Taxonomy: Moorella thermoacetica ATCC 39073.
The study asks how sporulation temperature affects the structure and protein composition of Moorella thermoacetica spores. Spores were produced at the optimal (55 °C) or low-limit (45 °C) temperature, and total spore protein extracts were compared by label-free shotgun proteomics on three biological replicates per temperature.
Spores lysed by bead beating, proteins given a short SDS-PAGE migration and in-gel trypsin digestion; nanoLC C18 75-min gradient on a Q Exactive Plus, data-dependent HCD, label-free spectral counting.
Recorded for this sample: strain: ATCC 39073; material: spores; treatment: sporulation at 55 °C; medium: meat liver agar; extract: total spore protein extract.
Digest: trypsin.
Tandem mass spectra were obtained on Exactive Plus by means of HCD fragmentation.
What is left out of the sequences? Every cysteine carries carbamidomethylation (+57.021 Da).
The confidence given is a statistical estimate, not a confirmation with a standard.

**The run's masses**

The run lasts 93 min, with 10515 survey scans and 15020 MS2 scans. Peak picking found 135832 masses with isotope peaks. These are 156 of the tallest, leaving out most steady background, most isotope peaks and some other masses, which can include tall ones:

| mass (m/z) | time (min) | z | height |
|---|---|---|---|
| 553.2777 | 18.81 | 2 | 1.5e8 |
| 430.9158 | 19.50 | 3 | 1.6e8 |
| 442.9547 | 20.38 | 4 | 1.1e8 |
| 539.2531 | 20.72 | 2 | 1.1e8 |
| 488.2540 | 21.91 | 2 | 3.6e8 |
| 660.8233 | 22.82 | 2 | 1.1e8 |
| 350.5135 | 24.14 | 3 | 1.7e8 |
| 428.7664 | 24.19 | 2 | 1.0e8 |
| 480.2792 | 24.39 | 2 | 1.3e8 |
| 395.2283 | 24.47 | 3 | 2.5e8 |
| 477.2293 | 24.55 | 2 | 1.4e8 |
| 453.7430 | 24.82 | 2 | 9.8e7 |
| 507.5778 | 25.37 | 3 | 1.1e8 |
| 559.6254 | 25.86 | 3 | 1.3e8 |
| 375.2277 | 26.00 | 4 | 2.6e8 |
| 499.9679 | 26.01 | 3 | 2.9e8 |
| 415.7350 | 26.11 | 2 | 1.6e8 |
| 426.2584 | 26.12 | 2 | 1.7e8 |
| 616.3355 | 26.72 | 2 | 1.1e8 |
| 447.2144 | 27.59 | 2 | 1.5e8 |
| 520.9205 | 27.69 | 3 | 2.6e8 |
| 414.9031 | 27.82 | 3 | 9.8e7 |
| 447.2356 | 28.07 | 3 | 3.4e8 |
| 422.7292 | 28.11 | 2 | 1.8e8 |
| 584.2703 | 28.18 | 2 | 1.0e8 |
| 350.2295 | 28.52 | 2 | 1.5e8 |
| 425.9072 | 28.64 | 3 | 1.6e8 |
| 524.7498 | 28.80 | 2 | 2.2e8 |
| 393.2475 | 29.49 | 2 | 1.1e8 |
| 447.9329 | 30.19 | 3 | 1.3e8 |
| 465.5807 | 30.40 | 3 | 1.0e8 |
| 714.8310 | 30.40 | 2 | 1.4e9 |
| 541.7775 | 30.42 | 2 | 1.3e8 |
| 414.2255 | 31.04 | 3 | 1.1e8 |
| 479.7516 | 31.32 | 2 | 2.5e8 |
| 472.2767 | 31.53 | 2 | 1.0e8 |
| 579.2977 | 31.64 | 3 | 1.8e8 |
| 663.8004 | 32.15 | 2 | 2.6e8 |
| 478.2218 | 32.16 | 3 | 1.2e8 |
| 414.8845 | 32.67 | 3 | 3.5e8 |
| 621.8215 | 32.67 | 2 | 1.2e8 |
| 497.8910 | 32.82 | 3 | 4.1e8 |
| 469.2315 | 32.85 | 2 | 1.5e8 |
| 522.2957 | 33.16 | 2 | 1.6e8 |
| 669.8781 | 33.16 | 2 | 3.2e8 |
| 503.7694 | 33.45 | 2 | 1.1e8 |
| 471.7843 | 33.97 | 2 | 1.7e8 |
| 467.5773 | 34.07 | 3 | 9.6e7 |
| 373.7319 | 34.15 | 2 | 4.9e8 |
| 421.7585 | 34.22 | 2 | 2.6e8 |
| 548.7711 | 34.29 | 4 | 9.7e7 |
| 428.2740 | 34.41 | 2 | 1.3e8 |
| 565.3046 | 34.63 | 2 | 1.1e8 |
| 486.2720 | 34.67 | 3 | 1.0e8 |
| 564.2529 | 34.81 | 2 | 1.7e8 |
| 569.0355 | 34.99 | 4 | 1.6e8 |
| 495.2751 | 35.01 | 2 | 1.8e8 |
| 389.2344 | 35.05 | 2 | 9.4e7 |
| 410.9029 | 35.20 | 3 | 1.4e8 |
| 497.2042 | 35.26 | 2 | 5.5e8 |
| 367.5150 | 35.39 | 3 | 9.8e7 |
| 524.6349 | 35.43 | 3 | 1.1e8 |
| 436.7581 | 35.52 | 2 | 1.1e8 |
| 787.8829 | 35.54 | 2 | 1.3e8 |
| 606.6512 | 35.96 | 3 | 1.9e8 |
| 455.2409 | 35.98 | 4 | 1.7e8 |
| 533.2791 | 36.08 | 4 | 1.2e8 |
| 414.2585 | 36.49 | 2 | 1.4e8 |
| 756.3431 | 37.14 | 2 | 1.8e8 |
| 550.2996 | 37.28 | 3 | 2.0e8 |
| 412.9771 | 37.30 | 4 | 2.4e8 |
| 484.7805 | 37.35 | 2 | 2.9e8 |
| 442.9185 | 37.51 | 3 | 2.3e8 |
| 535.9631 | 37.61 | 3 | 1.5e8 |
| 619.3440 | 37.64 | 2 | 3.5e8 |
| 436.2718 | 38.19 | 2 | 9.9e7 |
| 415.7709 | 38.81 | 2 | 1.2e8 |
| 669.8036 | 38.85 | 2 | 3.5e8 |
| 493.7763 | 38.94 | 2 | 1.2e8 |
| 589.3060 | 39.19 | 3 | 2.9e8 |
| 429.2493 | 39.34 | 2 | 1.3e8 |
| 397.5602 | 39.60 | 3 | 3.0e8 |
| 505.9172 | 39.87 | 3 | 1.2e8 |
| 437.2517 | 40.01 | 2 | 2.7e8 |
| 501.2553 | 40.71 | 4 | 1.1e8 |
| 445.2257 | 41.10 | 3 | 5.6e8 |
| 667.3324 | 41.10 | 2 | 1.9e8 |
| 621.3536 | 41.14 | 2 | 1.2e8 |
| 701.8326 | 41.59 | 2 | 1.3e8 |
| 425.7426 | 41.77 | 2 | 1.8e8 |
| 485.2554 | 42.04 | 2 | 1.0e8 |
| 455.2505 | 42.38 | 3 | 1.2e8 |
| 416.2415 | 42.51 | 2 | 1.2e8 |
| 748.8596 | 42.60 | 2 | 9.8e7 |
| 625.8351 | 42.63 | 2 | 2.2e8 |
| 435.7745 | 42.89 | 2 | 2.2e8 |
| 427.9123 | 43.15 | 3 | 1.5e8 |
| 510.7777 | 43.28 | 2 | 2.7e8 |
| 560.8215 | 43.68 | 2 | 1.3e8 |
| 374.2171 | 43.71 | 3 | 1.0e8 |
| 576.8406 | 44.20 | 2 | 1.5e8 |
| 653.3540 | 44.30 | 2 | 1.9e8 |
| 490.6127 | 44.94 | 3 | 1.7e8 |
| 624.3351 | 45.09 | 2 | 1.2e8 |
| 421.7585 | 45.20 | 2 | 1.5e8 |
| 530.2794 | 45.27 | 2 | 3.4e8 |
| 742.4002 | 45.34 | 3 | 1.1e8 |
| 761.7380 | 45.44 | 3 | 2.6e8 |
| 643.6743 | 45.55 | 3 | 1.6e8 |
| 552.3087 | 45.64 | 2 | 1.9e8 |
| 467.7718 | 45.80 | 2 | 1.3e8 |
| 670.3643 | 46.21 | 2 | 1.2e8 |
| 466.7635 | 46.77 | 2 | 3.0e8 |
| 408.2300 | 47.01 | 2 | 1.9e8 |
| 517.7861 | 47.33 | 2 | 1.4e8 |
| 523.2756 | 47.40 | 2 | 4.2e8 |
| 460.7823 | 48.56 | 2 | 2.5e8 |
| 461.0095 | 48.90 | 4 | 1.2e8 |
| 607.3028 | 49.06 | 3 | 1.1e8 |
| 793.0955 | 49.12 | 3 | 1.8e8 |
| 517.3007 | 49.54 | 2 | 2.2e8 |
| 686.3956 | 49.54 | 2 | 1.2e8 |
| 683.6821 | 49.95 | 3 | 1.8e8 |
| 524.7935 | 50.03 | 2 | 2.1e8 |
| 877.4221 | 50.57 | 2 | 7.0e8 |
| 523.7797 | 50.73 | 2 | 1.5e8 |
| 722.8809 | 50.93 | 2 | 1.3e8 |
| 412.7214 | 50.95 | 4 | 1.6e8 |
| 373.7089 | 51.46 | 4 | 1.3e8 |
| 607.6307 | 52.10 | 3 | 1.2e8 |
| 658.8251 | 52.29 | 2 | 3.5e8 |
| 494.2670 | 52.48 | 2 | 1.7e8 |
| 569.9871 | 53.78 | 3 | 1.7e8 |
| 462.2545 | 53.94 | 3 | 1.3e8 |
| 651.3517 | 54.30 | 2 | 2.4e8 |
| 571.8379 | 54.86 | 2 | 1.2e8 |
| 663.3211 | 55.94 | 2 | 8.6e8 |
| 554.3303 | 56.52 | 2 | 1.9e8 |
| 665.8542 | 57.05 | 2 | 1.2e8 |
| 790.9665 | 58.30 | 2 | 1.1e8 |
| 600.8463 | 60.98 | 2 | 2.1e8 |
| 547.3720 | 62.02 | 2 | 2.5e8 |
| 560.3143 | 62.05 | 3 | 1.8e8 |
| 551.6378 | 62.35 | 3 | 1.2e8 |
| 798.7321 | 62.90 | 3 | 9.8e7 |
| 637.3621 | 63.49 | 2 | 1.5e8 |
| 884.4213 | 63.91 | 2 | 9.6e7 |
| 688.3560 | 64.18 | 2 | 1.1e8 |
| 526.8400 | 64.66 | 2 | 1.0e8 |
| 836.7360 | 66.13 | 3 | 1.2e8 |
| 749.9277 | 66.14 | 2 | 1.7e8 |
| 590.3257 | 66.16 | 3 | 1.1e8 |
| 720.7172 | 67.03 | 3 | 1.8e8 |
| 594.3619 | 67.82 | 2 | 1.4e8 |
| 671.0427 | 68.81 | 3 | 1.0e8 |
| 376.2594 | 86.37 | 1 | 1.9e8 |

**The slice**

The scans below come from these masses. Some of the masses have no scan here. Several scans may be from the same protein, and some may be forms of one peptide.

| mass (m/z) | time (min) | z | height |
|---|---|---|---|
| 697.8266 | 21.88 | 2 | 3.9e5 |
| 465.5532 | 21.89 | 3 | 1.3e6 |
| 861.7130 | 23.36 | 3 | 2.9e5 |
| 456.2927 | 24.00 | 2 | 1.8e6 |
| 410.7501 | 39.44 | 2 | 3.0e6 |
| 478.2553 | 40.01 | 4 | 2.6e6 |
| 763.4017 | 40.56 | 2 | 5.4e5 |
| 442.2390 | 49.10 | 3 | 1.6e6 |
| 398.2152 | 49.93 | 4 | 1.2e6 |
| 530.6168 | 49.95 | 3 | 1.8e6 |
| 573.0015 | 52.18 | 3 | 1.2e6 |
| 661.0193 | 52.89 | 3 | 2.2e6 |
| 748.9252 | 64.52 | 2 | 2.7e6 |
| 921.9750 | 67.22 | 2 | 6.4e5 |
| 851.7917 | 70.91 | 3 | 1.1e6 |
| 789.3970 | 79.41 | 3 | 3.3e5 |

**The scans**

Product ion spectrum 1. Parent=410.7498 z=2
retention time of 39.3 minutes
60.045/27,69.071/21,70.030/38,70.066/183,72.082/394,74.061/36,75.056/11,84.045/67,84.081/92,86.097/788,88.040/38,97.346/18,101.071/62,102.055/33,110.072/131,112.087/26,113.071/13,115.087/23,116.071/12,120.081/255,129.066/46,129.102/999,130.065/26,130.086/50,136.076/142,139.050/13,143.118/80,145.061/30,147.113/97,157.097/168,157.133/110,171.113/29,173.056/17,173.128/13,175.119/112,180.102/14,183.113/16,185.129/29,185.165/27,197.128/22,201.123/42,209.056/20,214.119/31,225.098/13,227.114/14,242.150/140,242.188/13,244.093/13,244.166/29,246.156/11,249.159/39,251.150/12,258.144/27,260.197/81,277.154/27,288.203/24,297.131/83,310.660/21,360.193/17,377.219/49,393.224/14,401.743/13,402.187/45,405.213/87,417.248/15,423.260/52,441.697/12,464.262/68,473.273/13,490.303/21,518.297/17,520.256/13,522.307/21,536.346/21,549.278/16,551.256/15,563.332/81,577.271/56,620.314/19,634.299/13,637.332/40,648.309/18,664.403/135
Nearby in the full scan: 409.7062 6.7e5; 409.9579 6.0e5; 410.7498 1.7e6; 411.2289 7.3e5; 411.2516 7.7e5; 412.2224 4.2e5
Best candidate: GVGALYIK (confidence 99%)
Protein: Aminotransferase, class V (Moth_0199, Q2RM05)
Matched peaks: 129.10 is a2, 86.10 is L/I immonium, 72.08 is V immonium, 157.10 is b2, 136.08 is Y immonium, 242.15 is int. GAL, 664.40 is y6, 157.13 is int. AL-CO, 147.11 is y1, 84.08 is K-NH3 immonium, 405.21 is int. GALY, 260.20 is y2, 101.07 is int. GA-CO, 423.26 is y3, 130.09 is y1-NH3, 129.07 is int. GA, 249.16 is int. LY-CO, 214.12 is b3, 185.13 is int. AL, 277.15 is int. LY, 536.35 is y4, 401.74 is parent-H2O++, 242.19 is y2-H2O

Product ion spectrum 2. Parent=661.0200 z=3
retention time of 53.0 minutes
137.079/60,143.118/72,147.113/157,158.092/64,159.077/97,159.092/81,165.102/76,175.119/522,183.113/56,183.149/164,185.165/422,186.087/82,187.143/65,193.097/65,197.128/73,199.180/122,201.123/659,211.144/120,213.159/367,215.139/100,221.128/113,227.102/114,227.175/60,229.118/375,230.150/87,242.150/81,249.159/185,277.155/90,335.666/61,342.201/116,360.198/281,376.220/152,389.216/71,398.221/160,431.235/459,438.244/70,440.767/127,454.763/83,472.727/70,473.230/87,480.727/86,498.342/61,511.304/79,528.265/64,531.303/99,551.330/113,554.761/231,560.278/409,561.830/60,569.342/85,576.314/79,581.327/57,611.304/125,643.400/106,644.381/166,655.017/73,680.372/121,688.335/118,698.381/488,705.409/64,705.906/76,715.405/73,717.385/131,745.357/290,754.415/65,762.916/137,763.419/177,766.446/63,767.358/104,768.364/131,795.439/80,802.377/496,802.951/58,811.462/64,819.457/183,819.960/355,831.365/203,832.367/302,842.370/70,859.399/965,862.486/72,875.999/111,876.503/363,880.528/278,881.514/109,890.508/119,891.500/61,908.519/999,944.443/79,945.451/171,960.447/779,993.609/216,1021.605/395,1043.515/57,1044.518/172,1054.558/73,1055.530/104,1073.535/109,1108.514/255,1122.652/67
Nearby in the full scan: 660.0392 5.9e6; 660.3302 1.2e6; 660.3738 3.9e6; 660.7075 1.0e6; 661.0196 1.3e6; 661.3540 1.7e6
Best candidate: EGLRLEPLLTGGGQEAGQR (confidence 99%)
Protein: Aminotransferase, class V (Moth_0199, Q2RM05)
Matched peaks: 908.52 is b8, 859.40 is y9, 960.45 is y10, 175.12 is y1, 802.38 is y8, 698.38 is b6, 431.24 is y4, 560.28 is y5, 1021.61 is b9, 745.36 is y7, 360.20 is y3, 880.53 is a8, 993.61 is a9, 183.15 is int. PL-CO, 398.22 is b7++, 199.18 is int. LL-CO, 680.37 is b6-H2O, 211.14 is int. PL, 890.51 is b8-H2O, 688.34 is y6, 227.10 is int. EP, 551.33 is b5-H2O, 1073.54 is y11, 1055.53 is y11-H2O, 215.14 is int. LT, 159.08 is a2, 480.73 is y10++, 569.34 is b5, 454.76 is b8++, 186.09 is int. GQ, 795.44 is b7, 511.30 is b9++, 655.02 is parent-H2O+++, 197.13 is int. LT-H2O, 389.22 is b7-H2O++, 438.24 is b4-H2O, 842.37 is y9-NH3, 1122.65 is b10, 187.14 is int. LT-CO, 528.27 is y11-H2O++, 158.09 is y1-NH3, 335.67 is y6-H2O++, 891.50 is b8-NH3, 561.83 is b10++, 227.18 is int. LL

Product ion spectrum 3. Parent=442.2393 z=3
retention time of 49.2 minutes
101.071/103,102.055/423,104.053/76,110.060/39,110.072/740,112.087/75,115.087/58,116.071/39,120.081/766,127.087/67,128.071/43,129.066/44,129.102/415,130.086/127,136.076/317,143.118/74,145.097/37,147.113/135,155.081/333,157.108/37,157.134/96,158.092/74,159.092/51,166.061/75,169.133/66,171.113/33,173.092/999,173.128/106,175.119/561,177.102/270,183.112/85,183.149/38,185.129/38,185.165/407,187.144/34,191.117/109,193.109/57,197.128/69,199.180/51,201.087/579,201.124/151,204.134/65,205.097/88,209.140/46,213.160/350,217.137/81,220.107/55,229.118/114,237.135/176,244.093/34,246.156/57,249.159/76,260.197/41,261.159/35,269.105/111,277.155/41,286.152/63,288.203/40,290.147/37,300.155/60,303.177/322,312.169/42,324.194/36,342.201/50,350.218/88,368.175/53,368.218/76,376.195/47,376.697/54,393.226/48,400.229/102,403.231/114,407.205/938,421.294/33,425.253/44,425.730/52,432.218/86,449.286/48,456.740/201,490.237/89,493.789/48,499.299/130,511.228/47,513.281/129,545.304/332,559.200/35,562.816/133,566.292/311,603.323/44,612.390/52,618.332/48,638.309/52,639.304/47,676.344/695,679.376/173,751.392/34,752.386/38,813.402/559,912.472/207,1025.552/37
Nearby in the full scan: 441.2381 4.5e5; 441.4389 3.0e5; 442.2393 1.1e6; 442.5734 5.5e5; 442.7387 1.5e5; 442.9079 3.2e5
Best candidate: AEVLVHMLEQR (confidence 99%)
Protein: Aminotransferase, class V (Moth_0199, Q2RM05)
Matched peaks: 173.09 is a2, 407.21 is y6++, 110.07 is H immonium, 676.34 is y5, 201.09 is b2, 175.12 is y1, 813.40 is y6, 102.06 is E immonium, 185.17 is int. VL-CO, 213.16 is int. VL, 545.30 is y4, 303.18 is y2, 912.47 is y7, 456.74 is y7++, 237.14 is int. VH, 201.12 is int. EV-CO, 562.82 is y9++, 513.28 is y8++, 229.12 is int. EV, 269.11 is int. HM, 101.07 is Q immonium, 350.22 is int. LVH, 432.22 is y3, 104.05 is M immonium, 112.09 is R-NH3 immonium, 158.09 is y1-NH3, 286.15 is y2-NH3, 300.16 is b3, 368.18 is int. VHM, 342.20 is int. EVL, 618.33 is y10-H2O++, 449.29 is int. VLVH, 209.14 is int. VH-CO, 1025.55 is y8, 157.11 is y1-H2O, 324.19 is int. EVL-H2O

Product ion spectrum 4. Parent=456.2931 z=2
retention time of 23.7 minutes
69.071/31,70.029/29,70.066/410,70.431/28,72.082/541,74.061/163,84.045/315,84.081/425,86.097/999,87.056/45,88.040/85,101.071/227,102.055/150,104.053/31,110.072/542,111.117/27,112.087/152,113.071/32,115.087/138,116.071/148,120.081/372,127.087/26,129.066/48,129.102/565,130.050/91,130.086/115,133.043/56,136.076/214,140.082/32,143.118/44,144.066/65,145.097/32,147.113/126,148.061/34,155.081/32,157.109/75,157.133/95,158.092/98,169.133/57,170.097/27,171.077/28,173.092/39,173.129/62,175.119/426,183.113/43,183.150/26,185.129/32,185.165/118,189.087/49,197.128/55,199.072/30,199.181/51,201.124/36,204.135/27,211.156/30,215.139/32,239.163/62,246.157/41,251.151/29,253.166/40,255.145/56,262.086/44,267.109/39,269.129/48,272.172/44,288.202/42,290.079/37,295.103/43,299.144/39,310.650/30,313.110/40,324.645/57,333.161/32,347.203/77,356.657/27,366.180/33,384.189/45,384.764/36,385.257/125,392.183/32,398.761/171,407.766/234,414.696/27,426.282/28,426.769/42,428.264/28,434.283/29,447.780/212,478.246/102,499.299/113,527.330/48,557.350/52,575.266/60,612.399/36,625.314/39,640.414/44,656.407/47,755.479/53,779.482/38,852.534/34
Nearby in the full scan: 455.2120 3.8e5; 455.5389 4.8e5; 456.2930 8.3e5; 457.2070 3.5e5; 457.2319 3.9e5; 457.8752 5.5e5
Best candidate: RVVATLRP (confidence 99%)
Protein: Haloacid dehalogenase-like hydrolase (Moth_1135, Q2RJE0)
Matched peaks: 86.10 is L/I immonium, 72.08 is V immonium, 70.07 is P immonium, 447.78 is parent-NH3++, 398.76 is b7++, 74.06 is T immonium, 112.09 is R-NH3 immonium, 116.07 is y1, 385.26 is y3, 255.15 is y2-NH3, 755.48 is y7, 527.33 is b5, 656.41 is y6, 640.41 is b6, 272.17 is y2, 779.48 is b7-NH3, 426.28 is b4

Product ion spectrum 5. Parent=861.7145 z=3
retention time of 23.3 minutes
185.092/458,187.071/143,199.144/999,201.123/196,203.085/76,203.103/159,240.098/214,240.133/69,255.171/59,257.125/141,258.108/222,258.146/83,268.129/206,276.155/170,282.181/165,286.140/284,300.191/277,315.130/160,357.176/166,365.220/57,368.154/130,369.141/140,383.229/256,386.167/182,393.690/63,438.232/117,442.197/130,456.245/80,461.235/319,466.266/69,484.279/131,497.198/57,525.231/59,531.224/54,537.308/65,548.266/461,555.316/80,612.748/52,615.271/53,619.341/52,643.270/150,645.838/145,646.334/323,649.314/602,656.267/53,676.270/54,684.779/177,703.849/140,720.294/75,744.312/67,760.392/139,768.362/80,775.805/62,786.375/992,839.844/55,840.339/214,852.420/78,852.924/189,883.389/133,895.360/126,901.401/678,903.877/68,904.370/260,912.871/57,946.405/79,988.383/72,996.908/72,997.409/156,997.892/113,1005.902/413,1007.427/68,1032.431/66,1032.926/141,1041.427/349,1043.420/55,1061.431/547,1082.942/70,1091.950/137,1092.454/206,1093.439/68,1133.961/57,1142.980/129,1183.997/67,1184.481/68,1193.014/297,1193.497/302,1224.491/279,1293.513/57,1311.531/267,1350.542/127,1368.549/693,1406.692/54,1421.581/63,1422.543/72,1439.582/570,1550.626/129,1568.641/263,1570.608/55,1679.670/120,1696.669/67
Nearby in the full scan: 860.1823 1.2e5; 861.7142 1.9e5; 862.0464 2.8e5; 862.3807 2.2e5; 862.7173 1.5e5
Best candidate: VVTTTAGEQQEAGSYCDHTSGQEK (confidence 99%)
Protein: Histidine biosynthesis bifunctional protein HisIE (hisI, Q2RGW3)
Matched peaks: 199.14 is b2, 786.38 is y7, 1368.55 is y12, 901.40 is y8, 649.31 is y6, 1439.58 is y13, 1061.43 is y9, 548.27 is y5, 185.09 is int. TT-H2O, 1005.90 is y18++, 1041.43 is y19++, 461.24 is y4, 1224.49 is y10, 300.19 is b3, 1311.53 is y11, 1568.64 is y14, 904.37 is y16-NH3++, 383.23 is b4-H2O, 258.11 is int. EQ, 840.34 is y15-NH3++, 240.10 is int. EQ-H2O, 1092.45 is y20++ M+1, 201.12 is int. VT, 386.17 is int. EQQ, 684.78 is y12++, 276.16 is y2, 282.18 is b3-H2O, 315.13 is int. GEQ, 203.10 is int. TT, 997.41 is y18-H2O++ M+1, 187.07 is int. GE, 257.13 is int. QQ, 1032.93 is y19-H2O++ M+1, 1091.95 is y20++, 883.39 is y8-H2O, 484.28 is b5-H2O, 442.20 is y8-H2O++, 368.15 is int. EQQ-H2O, 1550.63 is y14-H2O, 1350.54 is y12-H2O, 1679.67 is y15-NH3, 258.15 is y2-H2O, 768.36 is y7-H2O, 555.32 is b6-H2O, 720.29 is y13++, 996.91 is y18-H2O++, 1422.54 is y13-NH3, 1082.94 is y20-H2O++, 1184.48 is y22-NH3++, 903.88 is y16-H2O++, 1696.67 is y15, 1184.00 is y22-H2O++, 1032.43 is y19-H2O++, 1421.58 is y13-H2O, 393.69 is y7++, 775.81 is y14-H2O++, 1293.51 is y11-H2O, 912.87 is y16++, 1133.96 is y21-NH3++, 1043.42 is y9-H2O, 839.84 is y15-H2O++, 676.27 is y12-NH3++, 531.22 is y9++, 656.27 is y11++, 612.75 is y10++

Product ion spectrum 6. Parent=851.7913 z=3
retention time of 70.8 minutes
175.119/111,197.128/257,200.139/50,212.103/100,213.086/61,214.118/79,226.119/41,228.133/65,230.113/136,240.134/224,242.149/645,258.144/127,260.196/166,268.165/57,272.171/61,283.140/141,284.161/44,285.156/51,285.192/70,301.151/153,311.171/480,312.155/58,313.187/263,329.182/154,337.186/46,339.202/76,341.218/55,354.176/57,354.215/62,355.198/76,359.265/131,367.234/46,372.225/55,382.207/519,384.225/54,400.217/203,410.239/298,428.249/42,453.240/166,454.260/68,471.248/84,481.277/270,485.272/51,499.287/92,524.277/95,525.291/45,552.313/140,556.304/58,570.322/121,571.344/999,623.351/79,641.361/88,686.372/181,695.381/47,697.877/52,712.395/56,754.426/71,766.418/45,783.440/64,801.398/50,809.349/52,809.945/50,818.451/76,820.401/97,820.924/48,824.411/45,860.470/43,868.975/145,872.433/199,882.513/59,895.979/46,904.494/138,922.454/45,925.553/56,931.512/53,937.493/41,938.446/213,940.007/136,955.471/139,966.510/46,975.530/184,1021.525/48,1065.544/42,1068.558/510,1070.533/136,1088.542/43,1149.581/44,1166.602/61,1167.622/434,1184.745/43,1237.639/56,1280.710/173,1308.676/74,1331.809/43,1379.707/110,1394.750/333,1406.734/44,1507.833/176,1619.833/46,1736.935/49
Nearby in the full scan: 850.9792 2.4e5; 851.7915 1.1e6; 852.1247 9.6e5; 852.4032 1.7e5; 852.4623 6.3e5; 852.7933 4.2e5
Best candidate: none found

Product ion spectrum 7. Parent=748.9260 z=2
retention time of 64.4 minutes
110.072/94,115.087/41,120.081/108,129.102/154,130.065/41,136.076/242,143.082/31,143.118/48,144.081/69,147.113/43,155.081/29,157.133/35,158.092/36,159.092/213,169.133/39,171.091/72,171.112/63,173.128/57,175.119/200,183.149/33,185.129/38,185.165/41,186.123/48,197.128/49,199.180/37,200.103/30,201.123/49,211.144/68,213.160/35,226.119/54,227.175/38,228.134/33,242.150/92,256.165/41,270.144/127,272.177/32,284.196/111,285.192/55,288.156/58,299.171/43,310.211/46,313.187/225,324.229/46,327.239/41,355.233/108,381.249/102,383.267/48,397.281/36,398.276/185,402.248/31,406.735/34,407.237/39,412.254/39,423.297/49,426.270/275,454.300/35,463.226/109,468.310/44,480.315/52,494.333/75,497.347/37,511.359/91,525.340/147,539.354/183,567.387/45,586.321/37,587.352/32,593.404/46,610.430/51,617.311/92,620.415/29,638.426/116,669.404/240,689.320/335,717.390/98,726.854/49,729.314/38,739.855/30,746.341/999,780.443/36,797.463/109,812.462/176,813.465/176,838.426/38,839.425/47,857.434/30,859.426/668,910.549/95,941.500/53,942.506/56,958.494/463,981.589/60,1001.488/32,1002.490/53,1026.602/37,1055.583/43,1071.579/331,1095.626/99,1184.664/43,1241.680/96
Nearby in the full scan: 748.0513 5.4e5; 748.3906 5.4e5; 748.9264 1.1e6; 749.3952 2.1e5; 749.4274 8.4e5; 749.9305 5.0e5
Best candidate: AALGLLVLGPEGSSGR (confidence 50%) or AALGILVLGPEGSSGR (confidence 50%)
Protein: Haloacid dehalogenase-like hydrolase (Moth_1135, Q2RJE0)
Matched peaks, taking the likeliest candidate: 746.34 is y8, 859.43 is y9, 958.49 is y10, 689.32 is y7, 1071.58 is y11, 426.27 is b5, 313.19 is b4, 175.12 is y1, 398.28 is a5, 539.35 is b6, 638.43 is b7, 284.20 is int. LGL, 463.23 is y5, 355.23 is int. ALGL, 1241.68 is y13, 242.15 is int. ALG, 511.36 is a6, 171.11 is int. LG, 285.19 is a4, 610.43 is a7, 143.12 is int. LG-CO, 383.27 is int. GLLV, 1184.66 is y12, 185.17 is int. LV-CO, 256.17 is b3, 115.09 is a2, 185.13 is int. AL, 729.31 is y8-NH3, 397.28 is int. LGLL, 158.09 is y1-NH3, 213.16 is int. LV, 157.13 is int. AL-CO, 143.08 is b2, 155.08 is int. GP, 620.42 is b7-H2O
Another precursor seems to contribute: LIHCSNLYWIEPQVELAR, 3+, precursor 747.72. Ions: 227.18 is b2, 587.35 is y5, 812.46 is y7, 838.43 is b7, 941.50 is y8, 1001.49 is b8

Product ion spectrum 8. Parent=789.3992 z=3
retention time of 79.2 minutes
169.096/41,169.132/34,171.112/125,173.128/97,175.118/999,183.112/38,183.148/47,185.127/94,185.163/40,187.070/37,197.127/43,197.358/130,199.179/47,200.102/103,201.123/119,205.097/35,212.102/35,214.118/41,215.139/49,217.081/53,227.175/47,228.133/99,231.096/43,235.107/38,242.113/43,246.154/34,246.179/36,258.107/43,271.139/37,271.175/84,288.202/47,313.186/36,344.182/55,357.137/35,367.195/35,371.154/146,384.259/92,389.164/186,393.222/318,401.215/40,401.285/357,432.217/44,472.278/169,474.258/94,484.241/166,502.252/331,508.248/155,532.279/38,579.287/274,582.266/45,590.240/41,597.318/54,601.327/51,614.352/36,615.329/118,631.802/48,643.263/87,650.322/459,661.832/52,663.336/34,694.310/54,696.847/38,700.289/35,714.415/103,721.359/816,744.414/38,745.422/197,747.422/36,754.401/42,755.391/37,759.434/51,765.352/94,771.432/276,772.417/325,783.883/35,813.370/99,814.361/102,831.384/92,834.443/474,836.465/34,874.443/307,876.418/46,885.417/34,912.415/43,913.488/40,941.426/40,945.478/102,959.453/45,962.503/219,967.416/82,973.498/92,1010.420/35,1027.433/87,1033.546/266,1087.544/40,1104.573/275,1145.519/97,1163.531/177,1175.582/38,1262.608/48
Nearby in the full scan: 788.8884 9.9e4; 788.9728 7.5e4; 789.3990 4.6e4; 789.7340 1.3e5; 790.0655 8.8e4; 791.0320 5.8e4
Best candidate: SGTENTAGIAGFGVAAQLAAADFAR (confidence 99%)
Protein: Aminotransferase, class V (Moth_0199, Q2RM05)
Matched peaks: 175.12 is y1, 721.36 is y7, 834.44 is y8, 650.32 is y6, 393.22 is y3, 1104.57 is y11, 579.29 is y5, 1033.55 is y10, 962.50 is y9, 1163.53 is b13, 508.25 is y4, 171.11 is int. GI, 200.10 is int. AQ, 814.36 is b9-NH3, 945.48 is y9-NH3, 813.37 is b9-H2O, 228.13 is int. GVA, 1145.52 is b13-H2O, 185.13 is int. IA, 831.38 is b9, 643.26 is b7-H2O, 1262.61 is b14, 959.45 is b11, 258.11 is int. AAD, 231.10 is int. TE, 590.24 is b6, 214.12 is int. AAA, 941.43 is b11-H2O, 1087.54 is y11-NH3, 271.14 is int. AAQ, 187.07 is int. AD, 313.19 is int. AQL, 205.10 is int. GF, 700.29 is b8-H2O, 357.14 is b4-H2O, 246.15 is y2

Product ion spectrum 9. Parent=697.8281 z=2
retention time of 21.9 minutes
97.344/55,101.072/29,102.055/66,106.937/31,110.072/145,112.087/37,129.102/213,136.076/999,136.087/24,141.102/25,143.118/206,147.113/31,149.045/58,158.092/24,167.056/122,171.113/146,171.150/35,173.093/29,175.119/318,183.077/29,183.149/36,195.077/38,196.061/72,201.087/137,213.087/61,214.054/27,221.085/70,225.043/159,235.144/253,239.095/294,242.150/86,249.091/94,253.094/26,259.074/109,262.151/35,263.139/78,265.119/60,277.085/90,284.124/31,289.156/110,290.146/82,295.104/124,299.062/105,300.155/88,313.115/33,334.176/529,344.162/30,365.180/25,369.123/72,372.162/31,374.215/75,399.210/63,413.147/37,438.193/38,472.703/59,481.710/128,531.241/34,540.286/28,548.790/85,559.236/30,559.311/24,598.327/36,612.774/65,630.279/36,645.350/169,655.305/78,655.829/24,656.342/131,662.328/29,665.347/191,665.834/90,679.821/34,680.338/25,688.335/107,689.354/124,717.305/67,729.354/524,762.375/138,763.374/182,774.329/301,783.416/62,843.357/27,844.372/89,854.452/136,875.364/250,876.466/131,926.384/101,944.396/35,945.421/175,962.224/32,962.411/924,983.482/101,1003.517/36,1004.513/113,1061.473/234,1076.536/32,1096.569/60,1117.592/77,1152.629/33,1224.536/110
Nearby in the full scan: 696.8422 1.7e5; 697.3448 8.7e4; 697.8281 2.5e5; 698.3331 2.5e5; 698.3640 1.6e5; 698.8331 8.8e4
Best candidate: GIYVSTGSACHSR (confidence 99%)
Protein: Aminotransferase, class V (Moth_0199, Q2RM05)
Matched peaks: 136.08 is Y immonium, 962.41 is y9, 334.18 is b3, 175.12 is y1, 774.33 is y7, 235.14 is int. YV-CO, 1061.47 is y10, 143.12 is a2, 171.11 is b2, 110.07 is H immonium, 481.71 is y9++, 1224.54 is y11, 263.14 is int. YV, 717.31 is y6, 612.77 is y11++, 399.21 is y3, 472.70 is y9-H2O++, 438.19 is y8++, 112.09 is R-NH3 immonium, 630.28 is y5, 944.40 is y9-H2O, 262.15 is y2, 531.24 is y10++, 559.24 is y4, 158.09 is y1-NH3

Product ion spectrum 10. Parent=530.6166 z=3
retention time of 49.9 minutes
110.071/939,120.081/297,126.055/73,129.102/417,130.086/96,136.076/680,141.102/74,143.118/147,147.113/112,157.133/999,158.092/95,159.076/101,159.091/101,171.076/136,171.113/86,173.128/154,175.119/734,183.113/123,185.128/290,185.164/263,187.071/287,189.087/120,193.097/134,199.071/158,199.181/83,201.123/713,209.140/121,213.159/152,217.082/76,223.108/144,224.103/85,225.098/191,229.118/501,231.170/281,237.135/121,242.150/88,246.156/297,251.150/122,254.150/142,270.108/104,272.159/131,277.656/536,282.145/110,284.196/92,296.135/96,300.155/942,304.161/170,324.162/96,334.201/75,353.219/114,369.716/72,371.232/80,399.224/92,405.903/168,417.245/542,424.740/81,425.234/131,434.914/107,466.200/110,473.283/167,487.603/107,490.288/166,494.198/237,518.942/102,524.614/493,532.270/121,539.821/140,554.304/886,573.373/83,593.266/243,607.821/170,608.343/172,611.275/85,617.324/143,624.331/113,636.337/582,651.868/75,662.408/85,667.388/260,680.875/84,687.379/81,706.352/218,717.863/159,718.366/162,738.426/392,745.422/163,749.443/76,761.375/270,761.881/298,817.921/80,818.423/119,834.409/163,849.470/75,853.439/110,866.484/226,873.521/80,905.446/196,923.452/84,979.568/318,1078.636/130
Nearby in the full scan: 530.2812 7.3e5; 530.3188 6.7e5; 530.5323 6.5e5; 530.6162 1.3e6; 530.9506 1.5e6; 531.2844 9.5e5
Best candidate: ESASHVLQALHLER (confidence 99%)
Protein: Aminotransferase, class V (Moth_0199, Q2RM05)
Matched peaks: 110.07 is H immonium, 554.30 is y4, 175.12 is y1, 417.25 is y3, 277.66 is y4++, 524.61 is parent-H2O+++, 738.43 is y6, 979.57 is y8, 667.39 is y5, 593.27 is b6-H2O, 494.20 is b5-H2O, 866.48 is y7, 706.35 is b7-H2O, 905.45 is b9-H2O, 304.16 is y2, 490.29 is y8++, 834.41 is b8-H2O, 199.07 is b2-H2O, 539.82 is y9++, 425.23 is y7-NH3++, 1078.64 is y9, 189.09 is a2, 487.60 is y13+++, 434.91 is y11+++, 270.11 is b3-H2O, 296.14 is int. ASH, 158.09 is y1-NH3, 611.28 is b6, 923.45 is b9, 424.74 is y7-H2O++, 217.08 is b2, 651.87 is y11++, 334.20 is y5++, 369.72 is y6++

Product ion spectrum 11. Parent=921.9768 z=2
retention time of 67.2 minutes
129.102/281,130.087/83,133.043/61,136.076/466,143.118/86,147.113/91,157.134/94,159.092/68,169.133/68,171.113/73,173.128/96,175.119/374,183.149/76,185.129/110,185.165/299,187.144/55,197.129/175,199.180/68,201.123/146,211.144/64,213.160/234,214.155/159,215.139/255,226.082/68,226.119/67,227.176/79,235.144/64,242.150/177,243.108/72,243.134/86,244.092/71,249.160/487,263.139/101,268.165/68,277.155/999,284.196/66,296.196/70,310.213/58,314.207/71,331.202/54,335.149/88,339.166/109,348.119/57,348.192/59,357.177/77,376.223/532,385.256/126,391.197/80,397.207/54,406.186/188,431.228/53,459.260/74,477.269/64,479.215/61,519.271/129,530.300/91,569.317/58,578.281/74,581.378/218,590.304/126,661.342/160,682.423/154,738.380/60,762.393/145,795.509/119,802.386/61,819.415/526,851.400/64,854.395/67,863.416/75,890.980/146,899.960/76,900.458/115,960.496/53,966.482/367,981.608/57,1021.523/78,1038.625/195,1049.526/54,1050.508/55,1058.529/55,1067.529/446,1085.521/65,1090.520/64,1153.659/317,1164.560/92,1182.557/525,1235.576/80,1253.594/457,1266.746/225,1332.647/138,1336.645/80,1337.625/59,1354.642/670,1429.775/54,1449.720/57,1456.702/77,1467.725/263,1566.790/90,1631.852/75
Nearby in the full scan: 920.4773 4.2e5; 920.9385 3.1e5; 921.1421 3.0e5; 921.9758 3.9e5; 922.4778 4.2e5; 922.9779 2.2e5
Best candidate: LYVLTADTFGTAALACR (confidence 99%)
Protein: Haloacid dehalogenase-like hydrolase (Moth_1135, Q2RJE0)
Matched peaks: 277.16 is b2, 1354.64 is y13, 376.22 is b3, 819.42 is y8, 1182.56 is y11, 249.16 is a2, 136.08 is Y immonium, 1253.59 is y12, 1067.53 is y10, 175.12 is y1, 966.48 is y9, 185.17 is int. VL-CO, 1467.73 is y14, 215.14 is int. LT, 213.16 is int. VL, 406.19 is y3, 197.13 is int. LT-H2O, 661.34 is y6, 762.39 is y7, 519.27 is y4, 590.30 is y5, 185.13 is int. AL, 263.14 is int. YV, 157.13 is int. AL-CO, 1566.79 is y15, 335.15 is y2, 1235.58 is y12-H2O, 314.21 is int. VLT, 296.20 is int. VLT-H2O, 477.27 is int. YVLT, 235.14 is int. YV-CO, 133.04 is C(cam) immonium, 802.39 is y8-NH3, 1337.63 is y13-NH3, 1449.72 is y14-H2O, 187.14 is int. LT-CO, 1050.51 is y10-NH3, 1049.53 is y10-H2O

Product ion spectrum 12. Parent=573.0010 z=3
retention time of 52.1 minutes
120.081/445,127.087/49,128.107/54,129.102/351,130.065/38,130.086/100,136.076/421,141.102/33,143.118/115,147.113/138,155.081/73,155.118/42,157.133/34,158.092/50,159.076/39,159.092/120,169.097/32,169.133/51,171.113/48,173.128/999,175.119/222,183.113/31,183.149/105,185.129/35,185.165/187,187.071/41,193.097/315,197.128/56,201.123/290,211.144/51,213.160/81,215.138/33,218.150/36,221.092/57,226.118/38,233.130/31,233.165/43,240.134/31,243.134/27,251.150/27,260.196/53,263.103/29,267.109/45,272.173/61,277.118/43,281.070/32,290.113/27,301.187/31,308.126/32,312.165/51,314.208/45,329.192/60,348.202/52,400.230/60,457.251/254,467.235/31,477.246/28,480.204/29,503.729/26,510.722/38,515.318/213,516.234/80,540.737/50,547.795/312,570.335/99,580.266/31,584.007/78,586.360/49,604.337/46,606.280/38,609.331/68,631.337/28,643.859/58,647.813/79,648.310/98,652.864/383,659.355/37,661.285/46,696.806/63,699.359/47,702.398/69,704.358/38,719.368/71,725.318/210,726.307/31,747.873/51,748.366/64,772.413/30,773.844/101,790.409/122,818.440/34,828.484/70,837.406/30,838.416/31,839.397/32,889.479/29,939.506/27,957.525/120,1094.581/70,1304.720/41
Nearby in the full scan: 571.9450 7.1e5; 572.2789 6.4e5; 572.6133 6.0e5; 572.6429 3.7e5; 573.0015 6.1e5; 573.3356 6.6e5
Best candidate: TVIVPLHEELAPGTLK (confidence 99%)
Protein: YcfA-like protein (Moth_0250, Q2RLV4)
Matched peaks: 173.13 is a2, 652.86 is y12++, 129.10 is y1-H2O, 547.80 is y10++, 201.12 is b2, 515.32 is y5, 147.11 is y1, 957.53 is y9, 130.09 is y1-NH3, 719.37 is int. PLHEEL, 1094.58 is y10, 828.48 is y8, 702.40 is y13++, 643.86 is y12-H2O++, 260.20 is y2, 348.20 is int. PLH, 586.36 is y6, 604.34 is y11++, 314.21 is b3, 1304.72 is y12, 226.12 is int. APG, 183.11 is b2-H2O, 477.25 is int. PLHE, 939.51 is y9-H2O

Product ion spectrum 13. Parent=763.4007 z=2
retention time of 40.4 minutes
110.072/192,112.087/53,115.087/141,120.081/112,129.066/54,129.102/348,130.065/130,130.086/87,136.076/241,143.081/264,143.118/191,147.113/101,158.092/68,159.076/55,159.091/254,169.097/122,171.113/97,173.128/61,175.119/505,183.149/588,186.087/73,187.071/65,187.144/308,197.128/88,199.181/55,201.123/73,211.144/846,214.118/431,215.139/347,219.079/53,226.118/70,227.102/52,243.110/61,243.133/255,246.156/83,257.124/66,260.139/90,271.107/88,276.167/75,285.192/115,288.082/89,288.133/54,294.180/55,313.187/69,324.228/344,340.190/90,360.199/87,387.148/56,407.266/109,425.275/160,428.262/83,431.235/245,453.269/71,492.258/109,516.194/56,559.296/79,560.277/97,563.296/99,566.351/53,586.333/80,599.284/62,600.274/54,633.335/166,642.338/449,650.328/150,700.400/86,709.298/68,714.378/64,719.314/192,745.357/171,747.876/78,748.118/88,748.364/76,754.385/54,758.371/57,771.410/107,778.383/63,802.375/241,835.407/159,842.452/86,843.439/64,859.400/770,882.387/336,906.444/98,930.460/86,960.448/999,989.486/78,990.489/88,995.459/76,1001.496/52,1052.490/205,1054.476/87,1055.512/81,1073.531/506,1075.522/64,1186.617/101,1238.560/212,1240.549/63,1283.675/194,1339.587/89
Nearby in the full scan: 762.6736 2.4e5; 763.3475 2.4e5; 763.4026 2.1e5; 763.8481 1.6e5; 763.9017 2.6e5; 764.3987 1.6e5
Against scan 2, this peptide measures about 455.25 Da lighter. Recurring here: that scan's y3, y4, y5, y7, y8, y9, y10 and y11. Moved by the same mass: scan 2's b6 to 243.13 (b2 here), b7 to 340.19 (b3 here), b8 to 453.27 (b4 here), b9 to 566.35 (b5 here).
Best candidate: LEPLLTGGGQEAGQR (confidence 99%)
Protein: Aminotransferase, class V (Moth_0199, Q2RM05)
Matched peaks: 960.45 is y10, 859.40 is y9, 1073.53 is y11, 175.12 is y1, 642.34 is y13++, 215.14 is a2, 324.23 is int. PLL, 243.13 is b2, 431.24 is y4, 802.38 is y8, 1283.68 is y13, 745.36 is y7, 633.34 is y13-H2O++, 425.28 is a4, 1186.62 is y12, 560.28 is y5, 340.19 is b3, 360.20 is y3, 1055.51 is y11-H2O, 453.27 is b4, 158.09 is y1-NH3, 257.12 is int. AGQ, 243.11 is int. GGQ, 112.09 is R-NH3 immonium, 566.35 is b5

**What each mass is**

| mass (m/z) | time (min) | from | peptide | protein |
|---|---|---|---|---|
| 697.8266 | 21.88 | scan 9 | GIYVSTGSACHSR | Aminotransferase, class V (Q2RM05) |
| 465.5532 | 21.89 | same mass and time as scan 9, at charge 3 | GIYVSTGSACHSR | Aminotransferase, class V (Q2RM05) |
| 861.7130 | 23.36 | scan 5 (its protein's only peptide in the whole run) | VVTTTAGEQQEAGSYCDHTSGQEK | hisI (rests on one peptide) |
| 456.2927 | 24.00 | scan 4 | RVVATLRP | Haloacid dehalogenase-like hydrolase (Q2RJE0) |
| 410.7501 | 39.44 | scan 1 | GVGALYIK | Aminotransferase, class V (Q2RM05) |
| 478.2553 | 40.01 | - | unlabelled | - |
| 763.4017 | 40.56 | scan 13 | LEPLLTGGGQEAGQR | Aminotransferase, class V (Q2RM05) |
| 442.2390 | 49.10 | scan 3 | AEVLVHMLEQR | Aminotransferase, class V (Q2RM05) |
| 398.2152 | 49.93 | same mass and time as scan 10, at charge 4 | ESASHVLQALHLER | Aminotransferase, class V (Q2RM05) |
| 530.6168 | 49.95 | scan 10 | ESASHVLQALHLER | Aminotransferase, class V (Q2RM05) |
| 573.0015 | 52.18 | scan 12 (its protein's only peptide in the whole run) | TVIVPLHEELAPGTLK | YcfA-like protein (Q2RLV4) (rests on one peptide) |
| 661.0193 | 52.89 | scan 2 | EGLRLEPLLTGGGQEAGQR | Aminotransferase, class V (Q2RM05) |
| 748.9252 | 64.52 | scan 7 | AALGLLVLGPEGSSGR (I or L uncertain) | Haloacid dehalogenase-like hydrolase (Q2RJE0) |
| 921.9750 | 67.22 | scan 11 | LYVLTADTFGTAALACR | Haloacid dehalogenase-like hydrolase (Q2RJE0) |
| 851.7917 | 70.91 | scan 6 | unlabelled | - |
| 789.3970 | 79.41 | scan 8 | SGTENTAGIAGFGVAAQLAAADFAR | Aminotransferase, class V (Q2RM05) |

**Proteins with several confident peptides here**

- Scans 1, 2, 3, 8, 9, 10 and 13: 7 peptides of Aminotransferase, class V (Moth_0199, Q2RM05). These scans cover residues 209-260, 307-330 and 332-345 of its 382 residues.
- Scans 4, 7 and 11: 3 peptides of Haloacid dehalogenase-like hydrolase (Moth_1135, Q2RJE0). These scans cover residues 47-63, 109-124 and 148-155 of its 155 residues.